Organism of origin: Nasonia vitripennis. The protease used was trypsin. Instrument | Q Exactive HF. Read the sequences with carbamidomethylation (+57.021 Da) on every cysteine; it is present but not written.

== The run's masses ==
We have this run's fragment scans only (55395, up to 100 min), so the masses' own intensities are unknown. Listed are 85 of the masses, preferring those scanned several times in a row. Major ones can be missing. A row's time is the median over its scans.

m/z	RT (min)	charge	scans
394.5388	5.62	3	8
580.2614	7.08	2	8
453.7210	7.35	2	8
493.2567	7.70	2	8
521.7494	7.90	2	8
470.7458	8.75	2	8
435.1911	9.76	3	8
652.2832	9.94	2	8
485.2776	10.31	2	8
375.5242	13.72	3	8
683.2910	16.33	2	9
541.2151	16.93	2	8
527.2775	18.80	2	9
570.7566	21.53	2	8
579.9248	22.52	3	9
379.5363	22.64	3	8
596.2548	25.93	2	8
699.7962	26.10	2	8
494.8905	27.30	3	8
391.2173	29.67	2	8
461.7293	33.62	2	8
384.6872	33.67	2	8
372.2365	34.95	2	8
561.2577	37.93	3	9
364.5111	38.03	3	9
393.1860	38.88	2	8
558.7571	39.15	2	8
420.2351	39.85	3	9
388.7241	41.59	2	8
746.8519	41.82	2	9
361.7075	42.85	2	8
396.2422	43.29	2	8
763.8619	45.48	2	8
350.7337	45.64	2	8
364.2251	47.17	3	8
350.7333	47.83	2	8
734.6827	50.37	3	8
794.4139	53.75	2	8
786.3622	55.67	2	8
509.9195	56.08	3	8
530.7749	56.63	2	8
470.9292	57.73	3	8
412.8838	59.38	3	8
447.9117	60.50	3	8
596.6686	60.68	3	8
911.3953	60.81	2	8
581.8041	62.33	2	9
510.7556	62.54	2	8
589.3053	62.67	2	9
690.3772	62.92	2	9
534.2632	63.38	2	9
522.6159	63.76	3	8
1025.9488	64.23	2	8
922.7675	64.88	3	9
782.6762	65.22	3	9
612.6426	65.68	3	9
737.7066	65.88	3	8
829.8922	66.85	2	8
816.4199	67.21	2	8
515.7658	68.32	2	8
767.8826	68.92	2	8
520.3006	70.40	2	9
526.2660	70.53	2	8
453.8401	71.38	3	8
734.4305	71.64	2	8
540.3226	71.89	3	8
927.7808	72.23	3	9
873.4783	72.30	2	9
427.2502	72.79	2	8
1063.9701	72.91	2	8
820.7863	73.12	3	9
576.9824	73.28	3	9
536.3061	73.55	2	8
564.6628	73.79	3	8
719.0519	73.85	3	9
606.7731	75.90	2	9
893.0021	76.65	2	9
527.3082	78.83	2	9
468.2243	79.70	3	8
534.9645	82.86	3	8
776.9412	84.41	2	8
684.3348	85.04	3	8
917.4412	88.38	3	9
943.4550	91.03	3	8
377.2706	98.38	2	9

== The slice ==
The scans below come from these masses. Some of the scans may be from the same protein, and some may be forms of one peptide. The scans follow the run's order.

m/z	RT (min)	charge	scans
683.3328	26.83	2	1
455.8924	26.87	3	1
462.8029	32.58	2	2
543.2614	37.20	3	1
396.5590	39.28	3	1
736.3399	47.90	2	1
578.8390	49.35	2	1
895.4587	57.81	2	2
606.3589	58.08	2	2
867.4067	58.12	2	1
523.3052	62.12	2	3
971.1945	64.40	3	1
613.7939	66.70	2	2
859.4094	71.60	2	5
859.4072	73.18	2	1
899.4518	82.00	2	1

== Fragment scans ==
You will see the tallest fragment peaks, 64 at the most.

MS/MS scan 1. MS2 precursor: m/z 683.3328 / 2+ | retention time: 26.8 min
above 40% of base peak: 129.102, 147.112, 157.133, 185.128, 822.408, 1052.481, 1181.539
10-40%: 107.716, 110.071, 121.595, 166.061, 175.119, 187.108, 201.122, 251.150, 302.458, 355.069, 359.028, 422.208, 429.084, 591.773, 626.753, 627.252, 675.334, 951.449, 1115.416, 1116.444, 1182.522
Leading candidate: AIETEFDQKER
Confidence in the match: almost certain
Alternative assignments: none close
Peak identities:
157.133,a2
175.119,y1
185.128,b2
675.334,y5
822.408,y6
951.449,y7
1052.481,y8
1181.539,y9

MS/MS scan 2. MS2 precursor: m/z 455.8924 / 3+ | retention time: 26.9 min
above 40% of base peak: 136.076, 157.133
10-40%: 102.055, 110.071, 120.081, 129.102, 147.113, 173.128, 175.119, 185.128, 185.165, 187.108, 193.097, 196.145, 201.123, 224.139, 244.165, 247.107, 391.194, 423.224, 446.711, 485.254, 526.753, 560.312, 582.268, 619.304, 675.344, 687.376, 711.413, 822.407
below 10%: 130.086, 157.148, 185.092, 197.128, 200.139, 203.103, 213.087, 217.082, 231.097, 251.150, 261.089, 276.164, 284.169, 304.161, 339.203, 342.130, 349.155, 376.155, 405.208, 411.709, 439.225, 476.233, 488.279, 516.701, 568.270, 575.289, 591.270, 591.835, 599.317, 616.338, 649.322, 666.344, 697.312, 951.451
The same neutral mass as scan 1, in a different charge state and at about the same time. The peaks in common include scan 1's b2, y1, y5, y6 and y7.
Leading candidate: AIETEFDQKER
Confidence in the match: almost certain
Alternative assignments: none close
Peak identities:
102.055,immonium E
120.081,immonium F
157.133,a2
175.119,y1
185.128,b2
304.161,y2
411.709,y6^2+
476.233,y7^2+
526.753,y8^2+
560.312,y4
582.268,y9-H2O^2+
591.270,y9^2+
675.344,y5
822.407,y6
951.451,y7

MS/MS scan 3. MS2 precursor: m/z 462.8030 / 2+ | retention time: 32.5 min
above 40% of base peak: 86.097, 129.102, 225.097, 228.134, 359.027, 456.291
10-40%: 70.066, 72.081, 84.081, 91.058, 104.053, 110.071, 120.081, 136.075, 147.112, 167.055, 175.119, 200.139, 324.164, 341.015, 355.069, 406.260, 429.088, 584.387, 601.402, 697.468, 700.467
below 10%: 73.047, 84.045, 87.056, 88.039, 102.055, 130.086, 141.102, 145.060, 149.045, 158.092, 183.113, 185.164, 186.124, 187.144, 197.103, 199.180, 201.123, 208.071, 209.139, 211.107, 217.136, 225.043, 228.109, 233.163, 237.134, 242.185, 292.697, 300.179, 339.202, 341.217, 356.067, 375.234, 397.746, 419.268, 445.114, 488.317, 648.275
Leading candidate: LNLKPLAR
Confidence in the match: almost certain
Alternative assignments: none close
Peak identities:
70.066,immonium P
84.081,immonium K-NH3
86.097,immonium L/I
87.056,immonium N
158.092,y1-NH3
175.119,y1
200.139,a2
211.107,b2-NH3
228.134,b2
292.697,y5^2+
341.217,b3
397.746,y7-NH3^2+
406.260,y7^2+
456.291,y4
584.387,y5
697.468,y6

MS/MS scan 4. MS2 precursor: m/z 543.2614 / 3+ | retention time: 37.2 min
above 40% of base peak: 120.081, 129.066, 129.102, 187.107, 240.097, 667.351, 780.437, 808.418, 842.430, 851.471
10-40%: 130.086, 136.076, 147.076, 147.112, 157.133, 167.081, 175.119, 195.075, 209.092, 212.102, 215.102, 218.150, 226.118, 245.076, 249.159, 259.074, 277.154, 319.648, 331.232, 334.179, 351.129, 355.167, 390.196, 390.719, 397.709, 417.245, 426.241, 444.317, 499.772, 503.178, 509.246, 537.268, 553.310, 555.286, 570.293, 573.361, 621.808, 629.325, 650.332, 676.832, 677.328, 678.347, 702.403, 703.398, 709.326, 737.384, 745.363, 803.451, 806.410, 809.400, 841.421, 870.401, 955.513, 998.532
Leading candidate: EQQDEFAINSYKR
Confidence in the match: almost certain
Alternative assignments: none close
Peak identities:
120.081,immonium F
136.076,immonium Y
175.119,y1
240.097,b2-H2O
277.154,y4^2+
334.179,y5^2+
390.719,y6^2+
426.241,y7^2+
499.772,y8^2+
537.268,precursor-H2O^3+
553.310,y4
555.286,y9-H2O^2+
621.808,y10^2+
650.332,y5-NH3
667.351,y5
676.832,y11-H2O^2+
677.328,y11-NH3^2+
780.437,y6
851.471,y7
998.532,y8

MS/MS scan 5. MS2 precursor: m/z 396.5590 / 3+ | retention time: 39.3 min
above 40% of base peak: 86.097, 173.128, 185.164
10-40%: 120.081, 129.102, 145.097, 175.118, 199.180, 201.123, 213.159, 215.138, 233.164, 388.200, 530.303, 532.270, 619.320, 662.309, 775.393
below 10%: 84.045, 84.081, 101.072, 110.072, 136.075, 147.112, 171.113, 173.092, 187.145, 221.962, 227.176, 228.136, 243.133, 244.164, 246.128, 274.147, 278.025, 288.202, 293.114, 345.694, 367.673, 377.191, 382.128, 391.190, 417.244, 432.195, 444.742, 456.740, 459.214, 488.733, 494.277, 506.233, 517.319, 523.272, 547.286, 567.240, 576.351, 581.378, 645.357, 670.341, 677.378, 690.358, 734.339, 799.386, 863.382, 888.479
Leading candidate: SIVLLDDKER
Confidence in the match: almost certain
Alternative assignments: none close
Peak identities:
84.045,immonium E-H2O
84.081,immonium K-NH3
86.097,immonium L/I
173.128,a2
175.118,y1
201.123,b2
274.147,y4^2+
388.200,y6^2+
444.742,y7^2+
494.277,y8^2+
547.286,y4
662.309,y5
775.393,y6
888.479,y7

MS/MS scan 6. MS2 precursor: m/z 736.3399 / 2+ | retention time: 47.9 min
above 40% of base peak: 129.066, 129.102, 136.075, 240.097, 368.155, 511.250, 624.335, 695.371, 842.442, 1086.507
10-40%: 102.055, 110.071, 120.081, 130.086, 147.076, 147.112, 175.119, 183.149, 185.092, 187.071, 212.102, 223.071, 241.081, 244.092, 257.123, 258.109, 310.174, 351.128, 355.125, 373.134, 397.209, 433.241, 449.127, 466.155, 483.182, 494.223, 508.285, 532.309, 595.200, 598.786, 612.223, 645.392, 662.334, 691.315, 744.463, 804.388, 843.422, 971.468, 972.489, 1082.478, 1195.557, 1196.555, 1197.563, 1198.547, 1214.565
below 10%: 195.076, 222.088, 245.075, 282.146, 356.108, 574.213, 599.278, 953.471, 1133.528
Against scan 4, this peptide measures about 156.10 Da lighter. Shifted by that mass: scan 4's y4 to 397.209 (y3 here), y5 to 511.250 (y4 here), y6 to 624.335 (y5 here), y7 to 695.371 (y6 here), y8 to 842.442 (y7 here).
Leading candidate: EQQDEFAINSYK
Confidence in the match: almost certain
Alternative assignments: none close
Peak identities:
102.055,a1
120.081,immonium F
129.102,y1-H2O
130.086,y1-NH3
136.075,immonium Y
147.112,y1
240.097,b2-H2O
241.081,b2-NH3
244.092,internal-QD
245.075,internal-DE
257.123,internal-QQ
258.109,b2
310.174,y2
355.125,internal-QDE-H2O
368.155,b3-H2O
373.134,internal-QDE
397.209,y3
483.182,b4-H2O
494.223,y4-NH3
511.250,y4
598.786,y10-H2O^2+
599.278,y10-NH3^2+
612.223,b5-H2O
624.335,y5
695.371,y6
842.442,y7
953.471,y8-H2O
971.468,y8
1086.507,y9
1196.555,y10-H2O
1214.565,y10

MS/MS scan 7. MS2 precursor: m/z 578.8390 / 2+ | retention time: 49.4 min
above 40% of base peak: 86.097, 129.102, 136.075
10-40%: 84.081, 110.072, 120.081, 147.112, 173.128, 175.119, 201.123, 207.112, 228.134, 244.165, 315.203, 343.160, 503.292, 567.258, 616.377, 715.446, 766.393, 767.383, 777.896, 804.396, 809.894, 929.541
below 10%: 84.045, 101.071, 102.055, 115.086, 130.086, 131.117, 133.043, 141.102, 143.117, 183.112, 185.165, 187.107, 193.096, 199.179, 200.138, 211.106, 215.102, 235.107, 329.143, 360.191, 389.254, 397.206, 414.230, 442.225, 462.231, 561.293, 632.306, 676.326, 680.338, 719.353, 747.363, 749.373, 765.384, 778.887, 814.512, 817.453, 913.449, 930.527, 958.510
Leading candidate: LNDVVIVSAAR
Confidence in the match: almost certain
Alternative assignments: none close
Peak identities:
86.097,immonium L/I
175.119,y1
200.138,a2
211.106,b2-NH3
228.134,b2
329.143,internal-NDV
343.160,b3
442.225,b4
503.292,y5
616.377,y6
715.446,y7
814.512,y8
929.541,y9

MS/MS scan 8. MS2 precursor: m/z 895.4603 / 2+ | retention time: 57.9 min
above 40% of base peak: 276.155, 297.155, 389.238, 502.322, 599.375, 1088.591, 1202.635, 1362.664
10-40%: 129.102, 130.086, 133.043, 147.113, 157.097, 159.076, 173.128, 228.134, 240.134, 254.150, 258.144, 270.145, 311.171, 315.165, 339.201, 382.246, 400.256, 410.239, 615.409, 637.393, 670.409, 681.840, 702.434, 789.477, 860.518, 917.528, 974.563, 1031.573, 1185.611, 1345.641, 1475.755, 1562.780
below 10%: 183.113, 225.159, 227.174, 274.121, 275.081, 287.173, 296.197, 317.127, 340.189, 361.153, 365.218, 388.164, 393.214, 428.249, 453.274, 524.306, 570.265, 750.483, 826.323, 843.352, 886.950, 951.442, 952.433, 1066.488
Leading candidate: GVASICNGGGGASSILIEK
Confidence in the match: almost certain
Alternative assignments: none close
Peak identities:
129.102,a2
130.086,y1-NH3
133.043,immonium C(cam)
147.113,y1
157.097,b2
159.076,internal-AS
227.174,internal-IL
228.134,b3
258.144,y2-H2O
274.121,internal-IC
275.081,internal-CN
276.155,y2
287.173,a4
297.155,b4-H2O
315.165,b4
361.153,internal-SIC
388.164,internal-ICN
389.238,y3
400.256,a5
410.239,b5-H2O
428.249,b5
502.322,y4
570.265,b6-H2O
615.409,y5
681.840,y14^2+
702.434,y6
789.477,y7
886.950,precursor-NH3^2+
917.528,y9
1031.573,y11
1088.591,y12
1185.611,y13-NH3
1202.635,y13
1345.641,y14-NH3
1362.664,y14
1475.755,y15
1562.780,y16

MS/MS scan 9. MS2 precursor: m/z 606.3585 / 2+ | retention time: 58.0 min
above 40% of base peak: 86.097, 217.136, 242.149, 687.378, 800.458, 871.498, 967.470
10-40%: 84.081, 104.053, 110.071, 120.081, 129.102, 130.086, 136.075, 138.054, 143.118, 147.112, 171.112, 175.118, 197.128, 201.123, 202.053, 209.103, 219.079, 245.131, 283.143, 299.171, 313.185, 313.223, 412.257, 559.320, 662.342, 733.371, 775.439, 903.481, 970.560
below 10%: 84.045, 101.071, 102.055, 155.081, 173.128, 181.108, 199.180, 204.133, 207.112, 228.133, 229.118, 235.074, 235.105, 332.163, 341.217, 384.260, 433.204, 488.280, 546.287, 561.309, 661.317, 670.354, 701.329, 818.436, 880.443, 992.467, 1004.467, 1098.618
Leading candidate: LGAVAIQAAIER
Confidence in the match: almost certain
Alternative assignments: none close
Peak identities:
84.045,immonium E-H2O
86.097,immonium L/I
101.071,immonium Q
102.055,immonium E
143.118,a2
171.112,b2
175.118,y1
228.133,internal-GAV
242.149,b3
299.171,internal-GAVA
313.185,internal-AIQ
313.223,a4
341.217,b4
384.260,a5
412.257,b5
488.280,y4
559.320,y5
670.354,y6-NH3
687.378,y6
800.458,y7
871.498,y8
970.560,y9
1098.618,y11

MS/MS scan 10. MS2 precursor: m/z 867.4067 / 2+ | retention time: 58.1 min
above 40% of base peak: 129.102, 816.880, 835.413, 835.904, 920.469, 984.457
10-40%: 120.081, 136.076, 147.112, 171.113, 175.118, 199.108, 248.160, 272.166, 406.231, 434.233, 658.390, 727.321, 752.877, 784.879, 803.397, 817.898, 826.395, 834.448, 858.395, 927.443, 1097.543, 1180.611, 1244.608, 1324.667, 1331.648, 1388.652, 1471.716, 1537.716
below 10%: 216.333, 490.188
Leading candidate: TPM(+15.99)GSFLGSLSSM(+15.99)SATK
Confidence in the match: almost certain
Alternative assignments: none close
Peak identities:
120.081,immonium F
129.102,y1-H2O
147.112,y1
171.113,a2
199.108,b2
248.160,y2
406.231,y4
490.188,b5
727.321,y7
784.879,y16-CH4SO^2+
816.880,y16^2+
858.395,precursor-H2O^2+
920.469,y10-CH4SO
927.443,y9
984.457,y10
1097.543,y11
1180.611,y12-CH4SO
1244.608,y12
1324.667,y14-CH4SO
1331.648,y13
1388.652,y14

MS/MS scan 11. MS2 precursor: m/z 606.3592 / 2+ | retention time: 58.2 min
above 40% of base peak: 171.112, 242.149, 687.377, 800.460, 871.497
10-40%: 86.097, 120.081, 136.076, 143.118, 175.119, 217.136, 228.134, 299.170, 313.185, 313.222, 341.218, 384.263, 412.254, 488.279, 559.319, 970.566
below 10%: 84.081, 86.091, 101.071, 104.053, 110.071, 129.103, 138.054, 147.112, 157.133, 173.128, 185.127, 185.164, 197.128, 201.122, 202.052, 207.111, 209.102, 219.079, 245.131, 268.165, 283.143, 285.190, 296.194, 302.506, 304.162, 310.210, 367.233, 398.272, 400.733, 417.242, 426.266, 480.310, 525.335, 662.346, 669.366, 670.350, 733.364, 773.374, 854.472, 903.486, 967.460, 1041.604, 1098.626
The same precursor as scan 9 and at about the same time. The peaks in common include scan 9's y1, y4, y5, y6, y7, y8, y9 and y11.
Leading candidate: LGAVAIQAAIER
Confidence in the match: almost certain
Alternative assignments: none close
Peak identities:
86.097,immonium L/I
101.071,immonium Q
143.118,a2
157.133,internal-AI-CO
171.112,b2
175.119,y1
185.127,internal-AI
228.134,internal-GAV
242.149,b3
299.170,internal-GAVA
304.162,y2
313.185,internal-AIQ
313.222,a4
341.218,b4
384.263,a5
400.733,y7^2+
412.254,b5
417.242,y3
488.279,y4
525.335,b6
559.319,y5
669.366,y6-H2O
670.350,y6-NH3
687.377,y6
800.460,y7
854.472,y8-NH3
871.497,y8
970.566,y9
1041.604,y10
1098.626,y11

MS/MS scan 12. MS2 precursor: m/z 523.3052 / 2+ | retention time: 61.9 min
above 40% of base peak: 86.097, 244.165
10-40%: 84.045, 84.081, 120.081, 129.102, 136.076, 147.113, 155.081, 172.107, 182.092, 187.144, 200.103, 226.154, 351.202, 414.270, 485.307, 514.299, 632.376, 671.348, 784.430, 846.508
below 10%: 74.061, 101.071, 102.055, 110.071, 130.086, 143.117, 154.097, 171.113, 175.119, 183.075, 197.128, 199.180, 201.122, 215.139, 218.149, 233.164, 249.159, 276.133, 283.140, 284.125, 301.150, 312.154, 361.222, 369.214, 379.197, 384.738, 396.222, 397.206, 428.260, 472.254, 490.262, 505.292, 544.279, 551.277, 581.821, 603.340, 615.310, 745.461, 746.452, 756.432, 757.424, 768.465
Leading candidate: QATLFAGLPK
Confidence in the match: almost certain
Alternative assignments: none close
Peak identities:
74.061,immonium T
84.045,immonium Q-NH3
84.081,immonium K-NH3
86.097,immonium L/I
101.071,a1
120.081,immonium F
129.102,y1-H2O
130.086,y1-NH3
143.117,internal-GL-CO
147.113,y1
171.113,internal-GL
172.107,a2
182.092,b2-H2O
183.075,b2-NH3
187.144,internal-TL-CO
197.128,internal-TL-H2O
200.103,b2
215.139,internal-TL
226.154,y2-H2O
244.165,y2
276.133,internal-FAG
283.140,b3-H2O
284.125,b3-NH3
301.150,b3
396.222,b4-H2O
397.206,b4-NH3
414.270,y4
485.307,y5
514.299,precursor-H2O^2+
544.279,b5-NH3
615.310,b6-NH3
632.376,y6
671.348,b7-H2O
745.461,y7
784.430,b8-H2O
846.508,y8

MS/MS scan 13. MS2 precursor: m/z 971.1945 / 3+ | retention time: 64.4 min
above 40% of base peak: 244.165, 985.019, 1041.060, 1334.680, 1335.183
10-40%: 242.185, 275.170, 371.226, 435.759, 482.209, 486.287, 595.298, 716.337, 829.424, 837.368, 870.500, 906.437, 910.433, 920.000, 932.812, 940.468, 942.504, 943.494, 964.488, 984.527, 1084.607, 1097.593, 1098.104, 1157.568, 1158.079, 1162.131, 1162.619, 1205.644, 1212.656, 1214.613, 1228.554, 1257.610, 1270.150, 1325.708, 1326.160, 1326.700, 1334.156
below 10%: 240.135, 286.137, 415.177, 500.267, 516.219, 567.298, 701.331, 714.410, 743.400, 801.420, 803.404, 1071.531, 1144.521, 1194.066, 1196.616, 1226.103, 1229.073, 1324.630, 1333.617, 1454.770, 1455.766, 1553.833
Leading candidate: no confident match
Seems to contain ions of: IKEESEIIEGEVVEIQVDRPVSGVGAK/3 at m/z 970.52, with b2 242.185, y3 275.170, b3 371.226, y8 714.410, b7 829.424, y11 1084.607, b13 1455.766

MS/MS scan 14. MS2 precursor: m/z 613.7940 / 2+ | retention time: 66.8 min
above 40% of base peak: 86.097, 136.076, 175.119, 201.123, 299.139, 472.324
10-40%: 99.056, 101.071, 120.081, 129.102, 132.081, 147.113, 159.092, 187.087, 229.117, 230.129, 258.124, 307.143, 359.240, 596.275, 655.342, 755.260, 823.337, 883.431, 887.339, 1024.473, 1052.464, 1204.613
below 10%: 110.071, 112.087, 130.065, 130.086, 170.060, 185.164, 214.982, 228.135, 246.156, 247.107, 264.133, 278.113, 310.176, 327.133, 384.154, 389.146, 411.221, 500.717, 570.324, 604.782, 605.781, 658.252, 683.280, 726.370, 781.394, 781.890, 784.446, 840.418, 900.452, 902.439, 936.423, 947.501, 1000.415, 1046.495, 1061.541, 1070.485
Leading candidate: no peptide assigned

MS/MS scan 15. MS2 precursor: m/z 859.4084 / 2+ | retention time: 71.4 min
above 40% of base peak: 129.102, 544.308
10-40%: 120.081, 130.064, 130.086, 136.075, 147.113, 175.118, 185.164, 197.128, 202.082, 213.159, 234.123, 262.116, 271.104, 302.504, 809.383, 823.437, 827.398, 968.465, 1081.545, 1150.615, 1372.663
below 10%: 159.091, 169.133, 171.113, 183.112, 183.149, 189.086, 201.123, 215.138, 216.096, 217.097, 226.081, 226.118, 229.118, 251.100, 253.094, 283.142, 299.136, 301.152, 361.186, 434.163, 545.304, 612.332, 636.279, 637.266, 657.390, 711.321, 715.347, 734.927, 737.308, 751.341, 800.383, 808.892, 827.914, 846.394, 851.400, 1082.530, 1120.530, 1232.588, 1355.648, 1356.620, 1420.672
Against scan 10, the neutral mass is about 16.00 Da lighter. The peaks in common include that scan's y1. Shifted by that mass, divided by the ion's charge: scan 10's y7 to 711.321, y10 to 968.465, y11 to 1081.545, y14 to 1372.663, y16^2+ to 808.892.
Leading candidate: TPM(+15.99)GSFLGSLSSMSATK
Confidence in the match: highly likely
Alternative assignments: none close
Peak identities:
120.081,immonium F
129.102,y1-H2O
130.086,y1-NH3
147.113,y1
171.113,a2
637.266,b6
711.321,y7
751.341,y15-H2O^2+
800.383,y16-NH3^2+
808.892,y16^2+
968.465,y10
1081.545,y11
1355.648,y14-NH3
1372.663,y14

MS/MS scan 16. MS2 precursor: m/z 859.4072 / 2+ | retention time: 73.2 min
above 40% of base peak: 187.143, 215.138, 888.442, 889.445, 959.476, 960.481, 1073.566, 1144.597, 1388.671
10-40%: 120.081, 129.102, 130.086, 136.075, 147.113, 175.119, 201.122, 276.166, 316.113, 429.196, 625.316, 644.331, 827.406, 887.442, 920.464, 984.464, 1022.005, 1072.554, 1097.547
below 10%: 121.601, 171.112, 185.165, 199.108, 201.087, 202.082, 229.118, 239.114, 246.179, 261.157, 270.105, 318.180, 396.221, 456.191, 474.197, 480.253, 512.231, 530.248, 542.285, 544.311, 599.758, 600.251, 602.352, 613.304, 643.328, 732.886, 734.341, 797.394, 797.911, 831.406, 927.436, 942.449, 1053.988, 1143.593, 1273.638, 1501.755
Relative to scan 10, the neutral mass is about 16.00 Da lighter. Shared peaks include that scan's b2, y1, y9, y10, y11 and y14. Moved by the same mass: that scan's b5 to 474.197.
Leading candidate: TPMGSFLGSLSSM(+15.99)SATK
Confidence in the match: highly likely
Alternative assignments: none close
Peak identities:
120.081,immonium F
129.102,y1-H2O
130.086,y1-NH3
147.113,y1
171.112,a2
199.108,b2
456.191,b5-H2O
474.197,b5
734.341,b7
827.406,precursor-CH4SO^2+
920.464,y10-CH4SO
927.436,y9
984.464,y10
1097.547,y11
1388.671,y14
Another precursor seems to contribute: TLIDEAIAGNDQDLVK/2 at m/z 857.95, with b2 215.138, y2 246.179, y5 602.352, b6 643.328, y8 888.442, y9 959.476, y10 1072.554, y11 1143.593

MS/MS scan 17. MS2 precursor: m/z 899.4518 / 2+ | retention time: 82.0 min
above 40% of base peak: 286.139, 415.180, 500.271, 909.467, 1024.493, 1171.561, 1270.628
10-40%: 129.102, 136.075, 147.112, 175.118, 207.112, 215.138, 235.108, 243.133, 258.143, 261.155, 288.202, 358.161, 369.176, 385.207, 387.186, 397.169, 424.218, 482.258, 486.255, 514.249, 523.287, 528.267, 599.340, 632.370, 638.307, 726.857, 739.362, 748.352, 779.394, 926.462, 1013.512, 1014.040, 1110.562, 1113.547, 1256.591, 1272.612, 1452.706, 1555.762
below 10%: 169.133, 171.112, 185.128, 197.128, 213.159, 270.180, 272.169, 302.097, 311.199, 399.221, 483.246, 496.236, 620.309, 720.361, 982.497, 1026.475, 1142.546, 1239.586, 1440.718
Leading candidate: LEDGIVFDGLTDVYNK
Confidence in the match: almost certain
Alternative assignments: none close
Peak identities:
129.102,y1-H2O
136.075,immonium Y
147.112,y1
171.112,internal-GI
213.159,internal-IV
215.138,a2
243.133,b2
261.155,y2
270.180,internal-GIV
286.139,internal-DGI
302.097,internal-EDG
358.161,b3
385.207,internal-DGIV
387.186,a4
397.169,b4-H2O
415.180,b4
424.218,y3
500.271,a5
523.287,y4
528.267,b5
620.309,y5-H2O
638.307,y5
739.362,y6
909.467,y8
1024.493,y9
1171.561,y10
1270.628,y11
1555.762,y14

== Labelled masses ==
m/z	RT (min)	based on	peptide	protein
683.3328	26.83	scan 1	AIETEFDQKER	ER membrane protein complex subunit 1 (A0A7M7Q2Z8)
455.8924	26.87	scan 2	AIETEFDQKER	ER membrane protein complex subunit 1 (A0A7M7Q2Z8)
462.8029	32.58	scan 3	LNLKPLAR	acetyl-CoA C-acetyltransferase (A0A7M7Q6S2)
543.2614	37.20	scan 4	EQQDEFAINSYKR	acetyl-CoA C-acetyltransferase (A0A7M7Q6S2)
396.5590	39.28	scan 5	SIVLLDDKER	ER membrane protein complex subunit 1 (A0A7M7Q2Z8)
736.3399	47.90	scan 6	EQQDEFAINSYK	acetyl-CoA C-acetyltransferase (A0A7M7Q6S2)
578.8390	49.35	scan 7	LNDVVIVSAAR	acetyl-CoA C-acetyltransferase (A0A7M7Q6S2)
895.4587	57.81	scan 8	GVASICNGGGGASSILIEK	acetyl-CoA C-acetyltransferase (A0A7M7Q6S2)
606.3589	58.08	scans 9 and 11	LGAVAIQAAIER	acetyl-CoA C-acetyltransferase (A0A7M7Q6S2)
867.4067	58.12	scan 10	TPM(+15.99)GSFLGSLSSM(+15.99)SATK	acetyl-CoA C-acetyltransferase (A0A7M7Q6S2)
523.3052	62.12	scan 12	QATLFAGLPK	acetyl-CoA C-acetyltransferase (A0A7M7Q6S2)
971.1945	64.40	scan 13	unknown	-
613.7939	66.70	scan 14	unknown	-
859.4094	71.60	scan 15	TPM(+15.99)GSFLGSLSSMSATK	acetyl-CoA C-acetyltransferase (A0A7M7Q6S2)
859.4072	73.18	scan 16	TPMGSFLGSLSSM(+15.99)SATK	acetyl-CoA C-acetyltransferase (A0A7M7Q6S2)
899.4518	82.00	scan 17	LEDGIVFDGLTDVYNK	acetyl-CoA C-acetyltransferase (A0A7M7Q6S2)

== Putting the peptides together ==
- Scans 1, 2 and 5: 2 peptides of ER membrane protein complex subunit 1 (A0A7M7Q2Z8). These scans cover residues 425-435 and 590-599 of its 943 residues.
- Scans 3, 4, 6, 7, 8, 9, 10, 11, 12, 15, 16 and 17: 9 peptides of acetyl-CoA C-acetyltransferase (100117970, A0A7M7Q6S2). These scans cover residues 21-60, 88-97, 157-172, 191-203, 287-294 and 391-409 of its 497 residues.